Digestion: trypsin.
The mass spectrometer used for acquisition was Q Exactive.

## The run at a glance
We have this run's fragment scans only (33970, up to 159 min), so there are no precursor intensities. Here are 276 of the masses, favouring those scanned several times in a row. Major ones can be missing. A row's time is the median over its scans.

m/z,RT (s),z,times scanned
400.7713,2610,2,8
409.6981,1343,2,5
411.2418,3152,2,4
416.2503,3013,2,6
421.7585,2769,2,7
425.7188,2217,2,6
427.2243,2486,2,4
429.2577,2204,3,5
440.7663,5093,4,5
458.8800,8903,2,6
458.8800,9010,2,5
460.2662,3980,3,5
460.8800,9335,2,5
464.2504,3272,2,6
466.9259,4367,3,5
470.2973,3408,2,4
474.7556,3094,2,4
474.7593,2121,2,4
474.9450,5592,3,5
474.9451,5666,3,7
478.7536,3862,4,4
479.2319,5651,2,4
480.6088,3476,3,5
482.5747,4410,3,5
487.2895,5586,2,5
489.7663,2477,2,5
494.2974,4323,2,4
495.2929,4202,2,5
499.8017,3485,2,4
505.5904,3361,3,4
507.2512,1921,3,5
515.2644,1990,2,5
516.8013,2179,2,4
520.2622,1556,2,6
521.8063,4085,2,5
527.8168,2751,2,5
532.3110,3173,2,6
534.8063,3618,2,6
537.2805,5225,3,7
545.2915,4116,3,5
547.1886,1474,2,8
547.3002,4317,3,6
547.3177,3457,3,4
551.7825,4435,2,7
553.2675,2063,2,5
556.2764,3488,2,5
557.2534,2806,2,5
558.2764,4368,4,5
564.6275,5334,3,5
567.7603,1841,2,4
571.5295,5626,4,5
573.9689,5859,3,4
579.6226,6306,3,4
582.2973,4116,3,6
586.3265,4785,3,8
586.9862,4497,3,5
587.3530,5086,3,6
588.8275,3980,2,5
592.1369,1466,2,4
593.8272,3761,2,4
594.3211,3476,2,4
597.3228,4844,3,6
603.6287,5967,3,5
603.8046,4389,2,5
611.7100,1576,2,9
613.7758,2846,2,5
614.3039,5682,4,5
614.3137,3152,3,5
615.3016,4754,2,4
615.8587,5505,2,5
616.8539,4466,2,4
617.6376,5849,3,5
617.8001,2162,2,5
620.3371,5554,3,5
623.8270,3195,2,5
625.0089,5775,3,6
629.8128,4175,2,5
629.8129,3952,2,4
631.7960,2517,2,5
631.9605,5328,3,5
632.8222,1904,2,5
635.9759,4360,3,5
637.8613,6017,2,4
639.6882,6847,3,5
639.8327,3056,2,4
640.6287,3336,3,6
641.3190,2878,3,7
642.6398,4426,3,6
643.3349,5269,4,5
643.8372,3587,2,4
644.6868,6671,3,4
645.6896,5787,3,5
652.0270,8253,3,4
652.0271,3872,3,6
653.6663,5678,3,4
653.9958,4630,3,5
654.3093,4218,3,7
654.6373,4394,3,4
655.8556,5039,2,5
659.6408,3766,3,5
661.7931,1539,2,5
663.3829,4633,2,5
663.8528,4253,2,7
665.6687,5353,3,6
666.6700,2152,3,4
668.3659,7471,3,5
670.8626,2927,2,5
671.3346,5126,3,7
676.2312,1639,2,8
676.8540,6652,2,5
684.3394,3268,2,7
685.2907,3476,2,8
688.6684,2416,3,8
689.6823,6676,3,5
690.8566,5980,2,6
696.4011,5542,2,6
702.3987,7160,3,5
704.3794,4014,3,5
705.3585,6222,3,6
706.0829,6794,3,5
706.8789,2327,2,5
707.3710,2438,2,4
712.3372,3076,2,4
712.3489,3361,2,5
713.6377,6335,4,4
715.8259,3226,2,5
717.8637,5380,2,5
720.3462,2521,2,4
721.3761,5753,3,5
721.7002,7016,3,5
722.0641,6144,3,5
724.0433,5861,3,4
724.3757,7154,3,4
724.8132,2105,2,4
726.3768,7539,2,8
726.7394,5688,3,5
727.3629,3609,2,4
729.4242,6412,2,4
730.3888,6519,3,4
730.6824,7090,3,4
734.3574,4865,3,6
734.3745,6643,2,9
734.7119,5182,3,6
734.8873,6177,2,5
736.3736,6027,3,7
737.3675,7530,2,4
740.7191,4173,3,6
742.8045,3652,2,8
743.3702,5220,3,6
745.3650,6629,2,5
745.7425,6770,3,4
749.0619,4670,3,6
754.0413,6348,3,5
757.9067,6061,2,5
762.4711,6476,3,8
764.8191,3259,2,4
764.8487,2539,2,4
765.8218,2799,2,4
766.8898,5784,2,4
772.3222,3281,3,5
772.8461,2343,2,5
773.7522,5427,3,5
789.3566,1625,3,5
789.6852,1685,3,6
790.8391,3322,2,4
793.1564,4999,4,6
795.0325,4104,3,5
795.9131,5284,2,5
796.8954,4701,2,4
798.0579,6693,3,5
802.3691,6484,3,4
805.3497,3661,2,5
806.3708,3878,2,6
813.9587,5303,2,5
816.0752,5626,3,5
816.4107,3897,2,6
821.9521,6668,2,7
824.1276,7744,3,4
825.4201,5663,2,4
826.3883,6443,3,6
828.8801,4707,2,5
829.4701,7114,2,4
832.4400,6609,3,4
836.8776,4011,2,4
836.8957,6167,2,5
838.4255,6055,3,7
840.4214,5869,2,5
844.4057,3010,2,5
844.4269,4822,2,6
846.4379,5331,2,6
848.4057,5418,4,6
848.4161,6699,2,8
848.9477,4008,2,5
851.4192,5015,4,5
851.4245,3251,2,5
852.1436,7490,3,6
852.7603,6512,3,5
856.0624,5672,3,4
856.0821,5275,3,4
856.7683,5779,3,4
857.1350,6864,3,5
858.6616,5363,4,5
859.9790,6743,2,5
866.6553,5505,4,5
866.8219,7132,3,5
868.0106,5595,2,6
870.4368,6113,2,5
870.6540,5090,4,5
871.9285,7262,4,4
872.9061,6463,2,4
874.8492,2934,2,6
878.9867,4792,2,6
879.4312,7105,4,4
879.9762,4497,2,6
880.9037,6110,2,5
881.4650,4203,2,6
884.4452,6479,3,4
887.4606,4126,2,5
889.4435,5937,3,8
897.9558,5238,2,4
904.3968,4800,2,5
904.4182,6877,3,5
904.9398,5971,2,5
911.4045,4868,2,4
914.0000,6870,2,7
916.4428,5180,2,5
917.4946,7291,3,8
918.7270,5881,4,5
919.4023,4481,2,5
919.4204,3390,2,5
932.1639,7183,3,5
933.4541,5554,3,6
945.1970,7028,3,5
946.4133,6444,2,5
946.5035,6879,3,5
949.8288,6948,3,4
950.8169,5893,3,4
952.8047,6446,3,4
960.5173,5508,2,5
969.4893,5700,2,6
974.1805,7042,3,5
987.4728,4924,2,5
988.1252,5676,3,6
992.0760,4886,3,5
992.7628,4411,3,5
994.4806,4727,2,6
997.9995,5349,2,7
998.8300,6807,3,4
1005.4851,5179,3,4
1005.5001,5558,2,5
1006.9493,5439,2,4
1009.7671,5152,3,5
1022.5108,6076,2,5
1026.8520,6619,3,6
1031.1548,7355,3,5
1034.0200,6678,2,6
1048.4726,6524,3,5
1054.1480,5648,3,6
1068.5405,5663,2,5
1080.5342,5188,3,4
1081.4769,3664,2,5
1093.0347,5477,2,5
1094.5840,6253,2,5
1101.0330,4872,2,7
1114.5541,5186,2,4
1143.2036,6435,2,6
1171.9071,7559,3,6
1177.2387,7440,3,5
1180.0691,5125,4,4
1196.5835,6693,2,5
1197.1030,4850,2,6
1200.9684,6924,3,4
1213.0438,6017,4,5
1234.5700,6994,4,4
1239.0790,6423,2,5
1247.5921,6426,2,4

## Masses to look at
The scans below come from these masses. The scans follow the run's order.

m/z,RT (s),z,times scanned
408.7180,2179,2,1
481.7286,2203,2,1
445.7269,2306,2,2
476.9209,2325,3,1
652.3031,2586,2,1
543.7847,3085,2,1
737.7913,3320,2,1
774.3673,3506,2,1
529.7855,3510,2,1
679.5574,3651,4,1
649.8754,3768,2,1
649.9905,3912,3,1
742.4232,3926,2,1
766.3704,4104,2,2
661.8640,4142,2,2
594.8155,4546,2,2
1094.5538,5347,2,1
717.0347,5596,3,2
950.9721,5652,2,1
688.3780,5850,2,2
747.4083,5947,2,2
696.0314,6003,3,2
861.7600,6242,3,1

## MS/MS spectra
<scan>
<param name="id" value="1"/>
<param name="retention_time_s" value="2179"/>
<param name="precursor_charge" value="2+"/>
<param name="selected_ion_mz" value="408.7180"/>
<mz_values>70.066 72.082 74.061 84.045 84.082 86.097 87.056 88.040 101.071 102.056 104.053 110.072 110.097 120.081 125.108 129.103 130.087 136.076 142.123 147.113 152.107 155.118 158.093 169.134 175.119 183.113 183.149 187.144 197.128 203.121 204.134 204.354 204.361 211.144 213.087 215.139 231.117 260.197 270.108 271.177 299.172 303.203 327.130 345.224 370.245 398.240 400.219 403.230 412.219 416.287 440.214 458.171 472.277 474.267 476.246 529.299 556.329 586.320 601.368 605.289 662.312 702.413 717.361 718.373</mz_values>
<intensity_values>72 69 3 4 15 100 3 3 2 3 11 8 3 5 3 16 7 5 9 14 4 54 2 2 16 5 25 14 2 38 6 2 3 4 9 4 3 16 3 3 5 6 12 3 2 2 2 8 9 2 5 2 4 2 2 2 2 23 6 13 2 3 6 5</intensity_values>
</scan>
Matched peaks:
ion	m/z
imm(P)	70.07
imm(V)	72.08
imm(K-NH3)	84.08
imm(L/I)	86.10
imm(D)	88.04
imm(M)	104.05
y1-H2O	129.10
y1-NH3	130.09
y1	147.11
a2	203.12
internal PD	213.09
b2	231.12
y2	260.20
internal GPD	270.11
internal GGPD	327.13
y4	472.28
y5	529.30
y6	586.32
y7	717.36
Assignment: VMGGPDIK (confidence 99%)

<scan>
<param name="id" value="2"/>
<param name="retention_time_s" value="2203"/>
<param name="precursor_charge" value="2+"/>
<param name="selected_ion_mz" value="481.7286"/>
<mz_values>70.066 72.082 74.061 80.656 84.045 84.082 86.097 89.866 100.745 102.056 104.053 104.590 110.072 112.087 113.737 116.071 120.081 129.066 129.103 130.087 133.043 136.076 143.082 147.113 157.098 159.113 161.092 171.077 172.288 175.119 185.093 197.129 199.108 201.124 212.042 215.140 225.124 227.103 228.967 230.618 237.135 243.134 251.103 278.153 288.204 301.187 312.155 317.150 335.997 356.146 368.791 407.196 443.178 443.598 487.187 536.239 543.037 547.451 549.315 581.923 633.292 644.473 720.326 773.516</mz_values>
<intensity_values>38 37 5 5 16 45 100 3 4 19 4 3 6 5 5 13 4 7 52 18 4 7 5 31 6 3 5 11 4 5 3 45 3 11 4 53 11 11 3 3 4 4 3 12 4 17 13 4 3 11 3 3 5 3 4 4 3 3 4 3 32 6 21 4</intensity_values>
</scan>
Matched peaks:
ion	m/z
imm(P)	70.07
imm(E-H2O)	84.05
imm(K-NH3)	84.08
imm(L/I)	86.10
a1	102.06
imm(M)	104.05
y1-H2O	129.10
y1-NH3	130.09
y1	147.11
internal SP-CO	157.10
internal SP	185.09
internal PE-CO	199.11
internal IS	201.12
a2	215.14
b2-H2O	225.12
internal PE	227.10
b2	243.13
y2	278.15
b3-H2O	312.16
y5++	317.15
internal PEE	356.15
y3	407.20
internal SPEE	443.18
internal PEEM	487.19
y4	536.24
y5	633.29
y6	720.33
Assignment: EISPEEMK (confidence 95%)

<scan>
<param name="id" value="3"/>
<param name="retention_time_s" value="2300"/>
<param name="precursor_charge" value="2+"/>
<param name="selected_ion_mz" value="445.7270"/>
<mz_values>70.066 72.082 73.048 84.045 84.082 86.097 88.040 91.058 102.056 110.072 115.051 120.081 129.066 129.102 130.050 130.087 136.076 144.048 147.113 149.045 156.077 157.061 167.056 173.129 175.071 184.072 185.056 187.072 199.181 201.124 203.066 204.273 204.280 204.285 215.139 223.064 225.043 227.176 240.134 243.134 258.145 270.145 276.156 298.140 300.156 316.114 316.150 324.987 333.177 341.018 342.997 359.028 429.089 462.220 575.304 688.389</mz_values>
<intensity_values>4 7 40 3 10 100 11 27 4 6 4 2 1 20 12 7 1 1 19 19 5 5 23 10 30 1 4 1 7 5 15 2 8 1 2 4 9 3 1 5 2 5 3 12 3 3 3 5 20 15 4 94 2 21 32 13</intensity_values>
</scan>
Matched peaks:
ion	m/z
imm(E-H2O)	84.05
imm(K-NH3)	84.08
imm(L/I)	86.10
a1	88.04
imm(E)	102.06
y1-H2O	129.10
y1-NH3	130.09
y1	147.11
internal SL-CO	173.13
a2	175.07
b2-H2O	185.06
internal EG	187.07
internal LL-CO	199.18
internal SL	201.12
b2	203.07
internal LE-CO	215.14
internal LL	227.18
internal LE	243.13
y2-H2O	258.15
y2	276.16
b3-H2O	298.14
internal LEG	300.16
internal EGE	316.11
b3	316.15
y3	333.18
y4	462.22
y5	575.30
y6	688.39
Assignment: DSLLEGEK (confidence 99%)

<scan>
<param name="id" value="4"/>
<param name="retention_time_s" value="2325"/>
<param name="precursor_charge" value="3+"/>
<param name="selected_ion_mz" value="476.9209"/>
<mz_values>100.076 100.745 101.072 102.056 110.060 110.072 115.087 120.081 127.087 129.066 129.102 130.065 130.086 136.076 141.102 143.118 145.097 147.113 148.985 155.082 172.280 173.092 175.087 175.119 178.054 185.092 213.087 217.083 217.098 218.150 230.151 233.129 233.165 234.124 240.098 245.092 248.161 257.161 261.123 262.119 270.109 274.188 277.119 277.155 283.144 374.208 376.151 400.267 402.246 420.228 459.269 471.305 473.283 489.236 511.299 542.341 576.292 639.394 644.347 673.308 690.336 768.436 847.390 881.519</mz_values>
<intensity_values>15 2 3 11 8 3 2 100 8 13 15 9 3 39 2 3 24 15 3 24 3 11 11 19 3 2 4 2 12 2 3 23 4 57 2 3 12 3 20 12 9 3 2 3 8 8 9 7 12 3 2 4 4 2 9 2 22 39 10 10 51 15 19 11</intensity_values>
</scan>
Matched peaks:
ion	m/z
imm(E)	102.06
y1-H2O	129.10
y1-NH3	130.09
imm(Y)	136.08
a2	145.10
y1	147.11
b2-H2O	155.08
b2	173.09
b3-H2O	270.11
internal PYI	374.21
internal DPY	376.15
y3	400.27
y4	471.31
internal DPYI	489.24
y5	542.34
y6	639.39
y7	768.44
y8	881.52
Assignment: ATDPYIEPAAPRK (confidence 99%)

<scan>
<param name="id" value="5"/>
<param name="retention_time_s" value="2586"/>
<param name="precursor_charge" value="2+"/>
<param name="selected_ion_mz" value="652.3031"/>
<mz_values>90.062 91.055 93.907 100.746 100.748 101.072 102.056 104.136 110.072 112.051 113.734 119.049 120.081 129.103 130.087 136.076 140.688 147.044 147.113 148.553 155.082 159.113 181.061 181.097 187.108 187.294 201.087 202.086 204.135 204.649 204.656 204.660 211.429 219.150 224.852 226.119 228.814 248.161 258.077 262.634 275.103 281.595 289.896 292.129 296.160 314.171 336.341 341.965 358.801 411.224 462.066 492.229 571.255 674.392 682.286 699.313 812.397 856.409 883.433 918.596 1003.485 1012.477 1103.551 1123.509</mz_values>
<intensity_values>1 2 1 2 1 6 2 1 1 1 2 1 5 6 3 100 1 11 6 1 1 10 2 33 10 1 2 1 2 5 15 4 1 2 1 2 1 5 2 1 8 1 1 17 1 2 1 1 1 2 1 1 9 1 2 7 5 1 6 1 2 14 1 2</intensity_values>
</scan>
Matched peaks:
ion	m/z
imm(Q)	101.07
imm(E)	102.06
y1-H2O	129.10
y1-NH3	130.09
imm(Y)	136.08
y1	147.11
internal EA	201.09
y2	248.16
b2-NH3	275.10
b2	292.13
internal EAI-H2O	296.16
internal EAI	314.17
y3	411.22
y4	571.26
y5-NH3	682.29
y5	699.31
y6	812.40
y7	883.43
y8	1012.48
y9-NH3	1123.51
Assignment: YQEAIQC[Carbamidomethyl]YTK (confidence 99%)

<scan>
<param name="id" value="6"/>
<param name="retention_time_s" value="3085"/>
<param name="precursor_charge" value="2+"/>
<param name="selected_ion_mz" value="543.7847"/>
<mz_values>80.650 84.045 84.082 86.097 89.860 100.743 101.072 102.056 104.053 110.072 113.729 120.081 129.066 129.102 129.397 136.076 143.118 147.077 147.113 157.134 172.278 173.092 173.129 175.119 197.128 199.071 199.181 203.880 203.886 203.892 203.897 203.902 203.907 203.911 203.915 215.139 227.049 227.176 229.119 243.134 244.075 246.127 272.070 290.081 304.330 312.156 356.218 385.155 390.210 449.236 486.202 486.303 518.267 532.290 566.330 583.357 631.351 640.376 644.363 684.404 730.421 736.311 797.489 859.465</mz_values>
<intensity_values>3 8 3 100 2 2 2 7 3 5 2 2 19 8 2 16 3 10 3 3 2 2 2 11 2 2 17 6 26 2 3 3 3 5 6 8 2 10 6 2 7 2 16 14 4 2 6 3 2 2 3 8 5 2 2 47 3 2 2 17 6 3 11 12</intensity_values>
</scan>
Matched peaks:
ion	m/z
imm(E-H2O)	84.05
imm(L/I)	86.10
a1	102.06
y1	175.12
internal IT-H2O	197.13
internal IT	215.14
b2-H2O	272.07
b2	290.08
b3-H2O	385.16
b4-H2O	486.20
y4	486.30
y5-NH3	566.33
y5	583.36
y6	684.40
y7	797.49
Assignment: EC[Carbamidomethyl]ITPPTLR (confidence 99%)

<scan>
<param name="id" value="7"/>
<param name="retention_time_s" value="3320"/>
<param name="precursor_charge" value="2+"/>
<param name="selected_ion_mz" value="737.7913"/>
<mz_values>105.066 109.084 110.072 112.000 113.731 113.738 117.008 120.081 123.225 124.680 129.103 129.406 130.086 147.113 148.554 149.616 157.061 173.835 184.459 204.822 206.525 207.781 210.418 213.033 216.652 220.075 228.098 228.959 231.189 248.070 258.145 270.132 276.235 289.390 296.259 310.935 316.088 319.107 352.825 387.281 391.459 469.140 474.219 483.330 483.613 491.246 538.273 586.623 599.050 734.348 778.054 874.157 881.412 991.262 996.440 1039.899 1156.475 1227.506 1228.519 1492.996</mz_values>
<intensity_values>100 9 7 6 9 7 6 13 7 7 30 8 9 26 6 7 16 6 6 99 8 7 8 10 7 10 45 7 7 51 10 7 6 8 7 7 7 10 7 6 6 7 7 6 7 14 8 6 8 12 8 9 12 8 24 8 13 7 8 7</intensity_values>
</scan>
Matched peaks:
ion	m/z
imm(F)	120.08
y1-H2O	129.10
y1-NH3	130.09
y1	147.11
a2	220.08
b2	248.07
y2-H2O	258.15
b3	319.11
y4-NH3	474.22
y4	491.25
y6	734.35
y7	881.41
y8	996.44
y9	1156.48
y10	1227.51
y10 isotope	1228.52
Assignment: SC[Carbamidomethyl]AC[Carbamidomethyl]DFGWTNEK (confidence 99%)

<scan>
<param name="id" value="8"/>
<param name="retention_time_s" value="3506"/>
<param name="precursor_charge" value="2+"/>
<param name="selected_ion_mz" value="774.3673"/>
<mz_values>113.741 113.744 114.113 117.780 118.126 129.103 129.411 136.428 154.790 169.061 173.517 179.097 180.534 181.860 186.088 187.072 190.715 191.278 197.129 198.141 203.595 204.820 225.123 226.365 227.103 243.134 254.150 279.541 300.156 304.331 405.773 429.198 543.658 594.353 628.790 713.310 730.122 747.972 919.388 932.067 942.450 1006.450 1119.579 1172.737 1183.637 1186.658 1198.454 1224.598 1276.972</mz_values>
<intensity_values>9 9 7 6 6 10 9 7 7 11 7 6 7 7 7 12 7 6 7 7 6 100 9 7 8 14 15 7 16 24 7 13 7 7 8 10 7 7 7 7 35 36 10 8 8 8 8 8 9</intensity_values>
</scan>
Matched peaks:
ion	m/z
y1-H2O	129.10
b2-H2O	169.06
b2	187.07
b3	300.16
b4	429.20
y9-CH4SO	942.45
y9	1006.45
Assignment: EGIELPENAVSDM[Oxidation]K (confidence 90%)

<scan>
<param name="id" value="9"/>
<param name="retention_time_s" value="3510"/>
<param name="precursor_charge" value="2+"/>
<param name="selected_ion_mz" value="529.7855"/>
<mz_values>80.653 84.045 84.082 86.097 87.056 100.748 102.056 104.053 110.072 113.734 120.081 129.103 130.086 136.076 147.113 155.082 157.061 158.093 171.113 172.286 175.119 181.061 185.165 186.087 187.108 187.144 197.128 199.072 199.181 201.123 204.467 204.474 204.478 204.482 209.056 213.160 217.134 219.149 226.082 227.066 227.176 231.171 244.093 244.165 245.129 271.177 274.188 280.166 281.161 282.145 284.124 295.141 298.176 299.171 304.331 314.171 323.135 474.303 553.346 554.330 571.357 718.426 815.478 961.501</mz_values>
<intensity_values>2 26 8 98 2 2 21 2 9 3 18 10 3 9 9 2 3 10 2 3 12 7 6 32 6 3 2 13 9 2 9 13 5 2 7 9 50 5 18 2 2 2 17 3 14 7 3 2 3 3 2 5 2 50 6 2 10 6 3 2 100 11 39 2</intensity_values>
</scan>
Matched peaks:
ion	m/z
imm(E-H2O)	84.05
imm(N)	87.06
a1	102.06
imm(F)	120.08
y1-NH3	158.09
y1	175.12
b2-H2O	226.08
b2-NH3	227.07
b2	244.09
y2	274.19
internal PTV-H2O	280.17
internal PTV	298.18
b3-H2O	323.14
y4	474.30
y5-H2O	553.35
y5-NH3	554.33
y5	571.36
y6	718.43
y7	815.48
Assignment: ENPFPTVVR (confidence 99%)

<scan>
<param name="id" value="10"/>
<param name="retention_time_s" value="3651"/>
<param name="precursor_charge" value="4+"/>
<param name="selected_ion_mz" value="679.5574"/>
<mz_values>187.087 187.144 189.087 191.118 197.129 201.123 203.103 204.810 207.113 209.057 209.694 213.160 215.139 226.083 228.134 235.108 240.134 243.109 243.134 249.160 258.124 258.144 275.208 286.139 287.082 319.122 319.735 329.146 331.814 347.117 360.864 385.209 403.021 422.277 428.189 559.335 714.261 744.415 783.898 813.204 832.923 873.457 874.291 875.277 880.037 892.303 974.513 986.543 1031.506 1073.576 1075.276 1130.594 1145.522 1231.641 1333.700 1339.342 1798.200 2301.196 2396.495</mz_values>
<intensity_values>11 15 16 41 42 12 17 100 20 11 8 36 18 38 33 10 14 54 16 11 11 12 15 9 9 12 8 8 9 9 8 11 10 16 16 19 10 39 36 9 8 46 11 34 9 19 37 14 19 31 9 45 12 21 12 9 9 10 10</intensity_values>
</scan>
Matched peaks:
ion	m/z
b2-NH3	226.08
internal GSL-H2O	240.13
b2	243.11
internal GSL	258.14
y2	275.21
y3	422.28
b4	428.19
y4	559.34
b7-H2O	714.26
y6	744.42
y14++	783.90
y7	873.46
b8-H2O	874.29
b8-NH3	875.28
b8	892.30
y8	986.54
y9	1073.58
y10	1130.59
y11	1231.64
Assignment: NQGQC[Carbamidomethyl]GSC[Carbamidomethyl]WAFSTTGSLEGQHFKK (confidence 99%)

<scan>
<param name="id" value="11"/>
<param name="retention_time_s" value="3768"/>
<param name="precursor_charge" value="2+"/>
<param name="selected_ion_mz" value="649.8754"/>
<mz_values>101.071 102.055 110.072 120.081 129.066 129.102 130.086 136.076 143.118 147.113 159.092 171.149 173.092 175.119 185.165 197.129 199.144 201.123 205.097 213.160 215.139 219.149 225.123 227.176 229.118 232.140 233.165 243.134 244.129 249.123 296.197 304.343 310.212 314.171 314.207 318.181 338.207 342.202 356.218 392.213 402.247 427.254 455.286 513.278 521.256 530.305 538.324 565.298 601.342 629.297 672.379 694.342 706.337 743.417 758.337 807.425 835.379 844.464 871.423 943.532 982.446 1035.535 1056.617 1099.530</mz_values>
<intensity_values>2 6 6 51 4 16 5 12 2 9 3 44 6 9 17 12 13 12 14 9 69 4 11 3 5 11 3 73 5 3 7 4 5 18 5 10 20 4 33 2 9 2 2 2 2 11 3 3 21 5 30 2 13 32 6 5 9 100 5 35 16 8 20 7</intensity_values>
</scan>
Matched peaks:
ion	m/z
imm(Q)	101.07
a1	102.06
internal TA	173.09
y1	175.12
internal LV-CO	185.17
internal VT	201.12
internal LV	213.16
a2	215.14
b2-H2O	225.12
internal IL	227.18
y2	232.14
b2	243.13
internal TAA	244.13
internal LVT-H2O	296.20
internal LVT	314.21
b3-H2O	338.21
b3	356.22
y4	402.25
b4	455.29
y5-NH3	513.28
y5	530.31
b5-H2O	538.32
y6	601.34
y7	672.38
y8	743.42
y9	844.46
y10	943.53
y11	1056.62
Assignment: EILVTAAAQGIGR (confidence 99%)
Another precursor seems to contribute: VVDLIEYM[Oxidation]ATK, 2+, precursor 649.34. Ions: y1 147.11, b2 199.14, b3 314.17, b4 427.25, y5 629.30, y6 758.34, y7 871.42, y9 1099.53

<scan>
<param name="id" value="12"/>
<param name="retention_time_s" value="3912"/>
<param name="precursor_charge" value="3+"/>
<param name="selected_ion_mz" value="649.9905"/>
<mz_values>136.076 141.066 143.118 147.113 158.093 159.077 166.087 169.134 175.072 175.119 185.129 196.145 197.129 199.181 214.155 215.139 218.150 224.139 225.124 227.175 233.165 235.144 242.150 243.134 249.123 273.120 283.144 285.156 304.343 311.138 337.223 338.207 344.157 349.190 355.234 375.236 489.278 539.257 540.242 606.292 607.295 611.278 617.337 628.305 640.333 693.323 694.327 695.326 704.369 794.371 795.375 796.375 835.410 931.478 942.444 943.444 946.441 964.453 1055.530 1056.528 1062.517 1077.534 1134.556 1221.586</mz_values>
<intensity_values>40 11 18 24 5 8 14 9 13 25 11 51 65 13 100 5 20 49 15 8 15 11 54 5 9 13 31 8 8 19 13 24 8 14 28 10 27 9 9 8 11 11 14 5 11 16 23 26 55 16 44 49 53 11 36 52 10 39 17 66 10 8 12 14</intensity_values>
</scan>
Matched peaks:
ion	m/z
b2-H2O	141.07
y1-NH3	158.09
b2	159.08
y1	175.12
b3	273.12
internal AGGV	285.16
b4	344.16
y3	375.24
y4	489.28
b7-H2O	539.26
b7-NH3	540.24
b8-NH3	611.28
y5	617.34
b8	628.31
y6	704.37
y7	835.41
y8-H2O	946.44
y8	964.45
y9	1077.53
y10	1134.56
y11	1221.59
Assignment: ASNAGGVAVSGLEMSQNSLR (confidence 99%)

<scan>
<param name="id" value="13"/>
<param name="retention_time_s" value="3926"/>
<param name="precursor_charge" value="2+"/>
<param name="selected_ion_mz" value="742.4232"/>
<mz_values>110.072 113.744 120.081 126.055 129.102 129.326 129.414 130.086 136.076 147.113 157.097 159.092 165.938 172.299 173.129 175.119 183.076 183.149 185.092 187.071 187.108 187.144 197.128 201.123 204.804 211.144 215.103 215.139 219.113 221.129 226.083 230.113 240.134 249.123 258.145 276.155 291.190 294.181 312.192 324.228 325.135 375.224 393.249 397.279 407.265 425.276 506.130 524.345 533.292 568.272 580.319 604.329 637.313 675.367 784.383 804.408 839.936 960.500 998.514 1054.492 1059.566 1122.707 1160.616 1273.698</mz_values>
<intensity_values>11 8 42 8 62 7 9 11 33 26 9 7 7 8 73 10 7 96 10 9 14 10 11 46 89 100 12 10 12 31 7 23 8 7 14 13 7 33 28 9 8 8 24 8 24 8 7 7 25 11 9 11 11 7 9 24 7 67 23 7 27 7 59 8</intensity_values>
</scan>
Matched peaks:
ion	m/z
y1-H2O	129.10
y1-NH3	130.09
y1	147.11
internal VG	157.10
internal TV-CO	173.13
a2	183.15
internal IT-CO	187.14
internal IT-H2O	197.13
internal TV	201.12
b2	211.14
internal IT	215.14
internal AGT	230.11
y2-H2O	258.15
y2	276.16
internal PIT-H2O	294.18
internal PIT	312.19
b3	324.23
y3	375.22
a4	397.28
b4-H2O	407.27
b4	425.28
b5	524.35
y5	533.29
y6	604.33
y7	675.37
y8	804.41
y10	960.50
y11	1059.57
y12	1160.62
y13	1273.70
Assignment: LPITVGVEAAGTVEK (confidence 99%)

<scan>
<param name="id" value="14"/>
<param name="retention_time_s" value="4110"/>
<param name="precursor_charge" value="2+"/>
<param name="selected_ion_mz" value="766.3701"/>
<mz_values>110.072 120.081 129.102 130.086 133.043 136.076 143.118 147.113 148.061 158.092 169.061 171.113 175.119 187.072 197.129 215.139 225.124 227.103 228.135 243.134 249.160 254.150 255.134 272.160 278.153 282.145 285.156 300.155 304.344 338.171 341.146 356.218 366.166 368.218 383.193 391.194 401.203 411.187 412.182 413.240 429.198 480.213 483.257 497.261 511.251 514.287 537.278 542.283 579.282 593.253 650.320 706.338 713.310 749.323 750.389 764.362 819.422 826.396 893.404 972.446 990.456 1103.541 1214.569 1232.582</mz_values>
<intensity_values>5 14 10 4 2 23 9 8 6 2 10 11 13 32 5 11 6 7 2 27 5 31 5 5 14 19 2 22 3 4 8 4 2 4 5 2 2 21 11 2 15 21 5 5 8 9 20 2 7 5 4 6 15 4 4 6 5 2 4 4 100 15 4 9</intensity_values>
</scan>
Against scan 8, the neutral mass is about 15.99 Da lighter. Shared peaks include scan 8's b2, b3 and b4. Moved by the same mass: that scan's y9 to 990.46.
Matched peaks:
ion	m/z
y1-H2O	129.10
y1-NH3	130.09
internal GI-CO	143.12
y1	147.11
b2-H2O	169.06
internal GI	171.11
b2	187.07
internal IE-CO	215.14
internal IE-H2O	225.12
internal PE	227.10
internal IE	243.13
a3	272.16
y2	278.15
b3-H2O	282.15
internal NAV	285.16
b3	300.16
internal PEN	341.15
internal IEL	356.22
a4	401.20
b4-H2O	411.19
internal PENA	412.18
internal GIEL	413.24
b4	429.20
y4	480.21
internal PENAV	511.25
a5	514.29
b5	542.28
y5	579.28
y6	650.32
y7	764.36
y8	893.40
y9-H2O	972.45
y9	990.46
y10	1103.54
y11-H2O	1214.57
y11	1232.58
Assignment: EGIELPENAVSDMK (confidence 99%)

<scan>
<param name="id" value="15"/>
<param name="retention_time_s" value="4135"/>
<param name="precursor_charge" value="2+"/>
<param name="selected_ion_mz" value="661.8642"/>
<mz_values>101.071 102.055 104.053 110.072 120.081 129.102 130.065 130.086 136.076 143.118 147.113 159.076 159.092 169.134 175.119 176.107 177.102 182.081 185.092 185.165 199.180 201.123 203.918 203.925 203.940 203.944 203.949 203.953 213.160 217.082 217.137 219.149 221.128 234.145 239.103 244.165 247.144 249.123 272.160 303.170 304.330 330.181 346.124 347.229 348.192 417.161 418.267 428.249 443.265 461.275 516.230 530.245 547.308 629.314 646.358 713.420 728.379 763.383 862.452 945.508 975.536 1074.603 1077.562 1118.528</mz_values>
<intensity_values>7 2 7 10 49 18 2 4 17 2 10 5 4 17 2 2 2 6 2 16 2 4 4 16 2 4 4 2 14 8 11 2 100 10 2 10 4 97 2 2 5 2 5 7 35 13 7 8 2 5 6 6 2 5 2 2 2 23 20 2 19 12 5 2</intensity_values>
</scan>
Matched peaks:
ion	m/z
imm(E)	102.06
imm(F)	120.08
y1-H2O	129.10
y1-NH3	130.09
y1	147.11
internal VL-CO	185.17
internal IS	201.12
internal VL	213.16
internal SE	217.08
internal FV-CO	219.15
a2	221.13
y2	234.15
internal FV	247.14
b2	249.12
internal AIS	272.16
b3-H2O	330.18
internal SEE	346.12
y3	347.23
b3	348.19
internal SEEA	417.16
y4	418.27
b4-H2O	443.27
b4	461.28
y5	547.31
y7	763.38
y8	862.45
y9	975.54
y10	1074.60
Assignment: TFVLVSEEAISK (confidence 99%)

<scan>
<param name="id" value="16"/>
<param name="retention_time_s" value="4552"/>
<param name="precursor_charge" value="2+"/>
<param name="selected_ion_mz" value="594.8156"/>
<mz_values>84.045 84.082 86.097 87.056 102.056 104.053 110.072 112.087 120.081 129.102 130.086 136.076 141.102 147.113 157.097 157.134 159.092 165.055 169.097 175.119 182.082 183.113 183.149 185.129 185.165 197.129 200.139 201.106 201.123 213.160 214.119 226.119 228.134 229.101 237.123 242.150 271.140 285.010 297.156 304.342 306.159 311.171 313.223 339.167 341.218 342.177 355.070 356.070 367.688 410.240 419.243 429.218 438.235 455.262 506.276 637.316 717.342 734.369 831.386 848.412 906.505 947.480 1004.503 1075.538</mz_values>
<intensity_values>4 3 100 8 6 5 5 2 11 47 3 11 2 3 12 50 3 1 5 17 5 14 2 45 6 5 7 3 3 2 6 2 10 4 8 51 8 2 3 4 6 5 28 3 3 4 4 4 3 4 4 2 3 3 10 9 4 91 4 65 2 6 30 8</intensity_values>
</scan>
Matched peaks:
ion	m/z
imm(L/I)	86.10
imm(N)	87.06
imm(M)	104.05
imm(R-NH3)	112.09
internal GV-CO	129.10
internal GV	157.10
a2	157.13
y1	175.12
internal SL-H2O	183.11
b2	185.13
internal PM-CO	201.11
internal SL	201.12
internal VN	214.12
internal AGV	228.13
internal PM	229.10
b3	242.15
internal GVN	271.14
y2	306.16
internal VNP	311.17
a4	313.22
b4	341.22
internal AGVN	342.18
y6++	367.69
y3	419.24
internal PMSL	429.22
b5-NH3	438.24
b5	455.26
y4	506.28
y5	637.32
y6-NH3	717.34
y6	734.37
y7-NH3	831.39
y7	848.41
y8	947.48
y9	1004.50
y10	1075.54
Assignment: LAGVNPMSLMR (confidence 99%)

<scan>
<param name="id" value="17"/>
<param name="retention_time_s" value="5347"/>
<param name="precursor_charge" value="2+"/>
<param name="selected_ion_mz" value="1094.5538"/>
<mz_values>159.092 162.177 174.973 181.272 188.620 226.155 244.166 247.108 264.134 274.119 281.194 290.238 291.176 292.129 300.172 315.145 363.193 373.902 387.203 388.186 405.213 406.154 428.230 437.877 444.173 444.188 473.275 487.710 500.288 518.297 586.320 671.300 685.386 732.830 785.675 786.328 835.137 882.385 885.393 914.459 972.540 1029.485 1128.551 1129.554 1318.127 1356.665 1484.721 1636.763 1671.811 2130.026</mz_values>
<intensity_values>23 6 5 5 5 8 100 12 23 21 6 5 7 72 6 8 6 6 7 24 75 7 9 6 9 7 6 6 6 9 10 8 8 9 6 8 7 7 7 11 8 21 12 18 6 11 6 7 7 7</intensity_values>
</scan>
Matched peaks:
ion	m/z
imm(W)	159.09
y2-H2O	226.16
y2	244.17
a2	264.13
b2-H2O	274.12
b2	292.13
internal IW	300.17
internal WQ	315.15
b3-H2O	387.20
b3-NH3	388.19
b3	405.21
internal IWQ	428.23
internal VDND	444.17
internal WQE	444.19
b4-H2O	500.29
b4	518.30
y5	586.32
y6	685.39
y8	914.46
y9	1029.49
y10	1128.55
y12	1356.67
y13	1484.72
Assignment: QYIIWQEVVDNDVQVDPK (confidence 99%)

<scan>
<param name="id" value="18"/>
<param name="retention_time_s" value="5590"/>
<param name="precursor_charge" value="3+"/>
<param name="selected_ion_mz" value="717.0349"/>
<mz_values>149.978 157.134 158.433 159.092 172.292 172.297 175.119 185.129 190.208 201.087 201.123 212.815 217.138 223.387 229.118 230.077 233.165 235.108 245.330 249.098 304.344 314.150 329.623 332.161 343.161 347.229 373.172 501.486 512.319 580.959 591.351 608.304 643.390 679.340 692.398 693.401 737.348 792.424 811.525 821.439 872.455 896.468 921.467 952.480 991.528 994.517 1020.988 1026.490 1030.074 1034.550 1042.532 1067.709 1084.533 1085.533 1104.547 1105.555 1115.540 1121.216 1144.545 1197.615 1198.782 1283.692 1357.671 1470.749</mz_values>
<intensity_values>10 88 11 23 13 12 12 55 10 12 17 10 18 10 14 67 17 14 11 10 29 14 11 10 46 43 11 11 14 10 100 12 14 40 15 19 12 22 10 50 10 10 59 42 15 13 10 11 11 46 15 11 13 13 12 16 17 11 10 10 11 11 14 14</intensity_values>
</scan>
Matched peaks:
ion	m/z
a2	157.13
b2	185.13
internal AE	201.09
internal SL	201.12
internal EV	229.12
internal FS	235.11
internal PFS-H2O	314.15
internal PFS	332.16
y3	347.23
y5	591.35
b6	679.34
y6	692.40
b7	792.42
y7	821.44
b8	921.47
y8	952.48
b9	1034.55
y9	1115.54
b10	1197.62
y11	1357.67
y12	1470.75
Assignment: IAEVEHLELYMETPFSLK (confidence 99%)

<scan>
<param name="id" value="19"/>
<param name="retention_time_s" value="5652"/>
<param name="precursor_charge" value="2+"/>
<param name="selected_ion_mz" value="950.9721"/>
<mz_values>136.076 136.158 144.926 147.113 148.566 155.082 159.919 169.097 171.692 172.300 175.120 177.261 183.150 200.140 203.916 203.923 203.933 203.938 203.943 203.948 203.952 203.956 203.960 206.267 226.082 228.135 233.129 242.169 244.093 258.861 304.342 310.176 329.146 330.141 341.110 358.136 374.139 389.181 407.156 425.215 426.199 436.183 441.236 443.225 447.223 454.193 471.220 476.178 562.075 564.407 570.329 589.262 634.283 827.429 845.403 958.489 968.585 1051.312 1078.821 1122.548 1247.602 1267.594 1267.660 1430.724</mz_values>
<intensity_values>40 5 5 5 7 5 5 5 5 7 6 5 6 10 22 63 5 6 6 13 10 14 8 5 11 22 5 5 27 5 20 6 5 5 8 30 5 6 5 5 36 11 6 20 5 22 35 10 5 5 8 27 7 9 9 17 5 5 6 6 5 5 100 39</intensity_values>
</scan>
Matched peaks:
ion	m/z
imm(Y)	136.08
y1	147.11
internal NI-CO	200.14
b3-H2O	226.08
internal NI	228.14
b3	244.09
y2	310.18
a4	330.14
b4-NH3	341.11
b4	358.14
internal PTEI	441.24
a5	443.23
b5-NH3	454.19
b5	471.22
y4	570.33
b6	634.28
y6	827.43
y10	1267.66
y11	1430.72
Assignment: GGENIYPTEIEQFLYK (confidence 99%)

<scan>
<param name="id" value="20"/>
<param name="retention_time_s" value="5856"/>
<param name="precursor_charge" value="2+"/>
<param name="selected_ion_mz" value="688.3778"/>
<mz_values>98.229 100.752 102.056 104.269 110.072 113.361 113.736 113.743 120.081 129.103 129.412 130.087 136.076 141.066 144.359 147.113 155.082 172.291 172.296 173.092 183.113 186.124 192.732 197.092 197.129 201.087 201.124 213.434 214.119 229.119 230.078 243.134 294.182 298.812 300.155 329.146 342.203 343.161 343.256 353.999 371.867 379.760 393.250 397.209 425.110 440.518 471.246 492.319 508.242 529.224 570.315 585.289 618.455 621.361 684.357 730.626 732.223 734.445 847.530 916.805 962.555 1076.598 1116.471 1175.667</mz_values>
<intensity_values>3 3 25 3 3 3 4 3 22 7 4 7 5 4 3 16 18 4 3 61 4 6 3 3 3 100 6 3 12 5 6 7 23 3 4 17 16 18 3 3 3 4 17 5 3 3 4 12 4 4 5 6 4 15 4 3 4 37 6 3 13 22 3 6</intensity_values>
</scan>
Matched peaks:
ion	m/z
imm(E)	102.06
imm(F)	120.08
y1-H2O	129.10
y1-NH3	130.09
y1	147.11
a2	173.09
internal VN-CO	186.12
b2	201.09
internal EV-CO	201.12
internal VN	214.12
internal EV	229.12
internal ND	230.08
internal IE	243.13
y2	294.18
b3	300.16
internal VND	329.15
internal DII	342.20
internal EVN	343.16
y3	393.25
internal DIIE	471.25
y4	492.32
b5	529.22
y5	621.36
y6	734.45
y7	847.53
y8	962.56
y9	1076.60
y10	1175.67
Assignment: AEVNDIIEVVFK (confidence 99%)

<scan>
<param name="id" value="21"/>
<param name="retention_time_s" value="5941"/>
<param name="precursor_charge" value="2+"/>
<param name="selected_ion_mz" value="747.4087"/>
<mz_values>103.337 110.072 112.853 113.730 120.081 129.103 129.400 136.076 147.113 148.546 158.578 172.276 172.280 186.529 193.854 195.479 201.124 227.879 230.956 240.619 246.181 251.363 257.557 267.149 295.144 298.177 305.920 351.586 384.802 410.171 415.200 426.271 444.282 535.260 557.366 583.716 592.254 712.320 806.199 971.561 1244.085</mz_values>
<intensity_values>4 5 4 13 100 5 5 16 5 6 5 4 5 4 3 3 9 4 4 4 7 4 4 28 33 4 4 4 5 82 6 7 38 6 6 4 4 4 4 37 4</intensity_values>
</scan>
Matched peaks:
ion	m/z
imm(F)	120.08
y1-H2O	129.10
y1	147.11
internal TV	201.12
y2	246.18
a2	267.15
b2	295.14
internal PTV	298.18
b3	410.17
internal PMSV	415.20
y4-H2O	426.27
y4	444.28
y5	557.37
y9	971.56
Assignment: FFDIPMSVLPTVK (confidence 99%)

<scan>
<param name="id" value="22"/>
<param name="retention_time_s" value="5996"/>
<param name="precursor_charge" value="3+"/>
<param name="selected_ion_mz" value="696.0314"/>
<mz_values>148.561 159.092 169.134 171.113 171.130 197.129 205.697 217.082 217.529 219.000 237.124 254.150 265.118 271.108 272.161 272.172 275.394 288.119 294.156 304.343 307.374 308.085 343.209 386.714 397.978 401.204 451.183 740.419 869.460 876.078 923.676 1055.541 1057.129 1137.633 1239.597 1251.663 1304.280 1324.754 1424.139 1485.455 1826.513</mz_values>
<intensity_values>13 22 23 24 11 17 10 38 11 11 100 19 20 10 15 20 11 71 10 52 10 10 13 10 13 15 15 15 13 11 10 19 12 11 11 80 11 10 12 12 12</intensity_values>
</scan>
Matched peaks:
ion	m/z
imm(W)	159.09
b2	171.11
b3-H2O	254.15
b3	272.16
y2	272.17
internal TDA	288.12
y3	343.21
internal TDAI	401.20
internal YTDA	451.18
y6	740.42
y7	869.46
y8	1055.54
y10	1251.66
Assignment: GITYTDAIPVWEHIFAPR (confidence 90%)

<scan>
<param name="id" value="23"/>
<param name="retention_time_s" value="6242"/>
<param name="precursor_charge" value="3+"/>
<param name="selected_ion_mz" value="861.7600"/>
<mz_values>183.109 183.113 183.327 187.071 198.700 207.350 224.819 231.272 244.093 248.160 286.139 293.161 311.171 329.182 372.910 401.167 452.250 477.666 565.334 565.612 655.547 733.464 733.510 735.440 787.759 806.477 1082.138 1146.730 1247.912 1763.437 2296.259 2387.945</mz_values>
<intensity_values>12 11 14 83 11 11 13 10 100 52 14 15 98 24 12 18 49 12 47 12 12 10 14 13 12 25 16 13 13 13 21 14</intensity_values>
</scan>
Matched peaks:
ion	m/z
b2	187.07
b3	244.09
y2	248.16
internal DGI	286.14
internal DGIN[Deamidated]	401.17
y4	452.25
y5	565.33
y7	735.44
y8	806.48
Assignment: ADGIN[Deamidated]DVEEFRVTEEAAAVLGFTK at M+1 (confidence 90%)

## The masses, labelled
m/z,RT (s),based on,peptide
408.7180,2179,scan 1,VMGGPDIK
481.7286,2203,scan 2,EISPEEMK
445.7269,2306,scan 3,DSLLEGEK
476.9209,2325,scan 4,ATDPYIEPAAPRK
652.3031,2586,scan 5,YQEAIQC[Carbamidomethyl]YTK
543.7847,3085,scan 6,EC[Carbamidomethyl]ITPPTLR
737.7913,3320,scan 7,SC[Carbamidomethyl]AC[Carbamidomethyl]DFGWTNEK
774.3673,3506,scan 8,EGIELPENAVSDM[Oxidation]K
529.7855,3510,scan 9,ENPFPTVVR
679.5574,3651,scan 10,NQGQC[Carbamidomethyl]GSC[Carbamidomethyl]WAFSTTGSLEGQHFKK
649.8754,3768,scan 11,EILVTAAAQGIGR
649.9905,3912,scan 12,ASNAGGVAVSGLEMSQNSLR
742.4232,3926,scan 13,LPITVGVEAAGTVEK
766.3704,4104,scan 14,EGIELPENAVSDMK
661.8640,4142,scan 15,TFVLVSEEAISK
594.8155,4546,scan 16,LAGVNPMSLMR
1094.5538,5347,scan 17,QYIIWQEVVDNDVQVDPK
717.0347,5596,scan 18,IAEVEHLELYMETPFSLK
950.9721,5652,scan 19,GGENIYPTEIEQFLYK
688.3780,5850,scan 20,AEVNDIIEVVFK
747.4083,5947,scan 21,FFDIPMSVLPTVK
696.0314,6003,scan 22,GITYTDAIPVWEHIFAPR
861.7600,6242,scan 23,ADGIN[Deamidated]DVEEFRVTEEAAAVLGFTK at M+1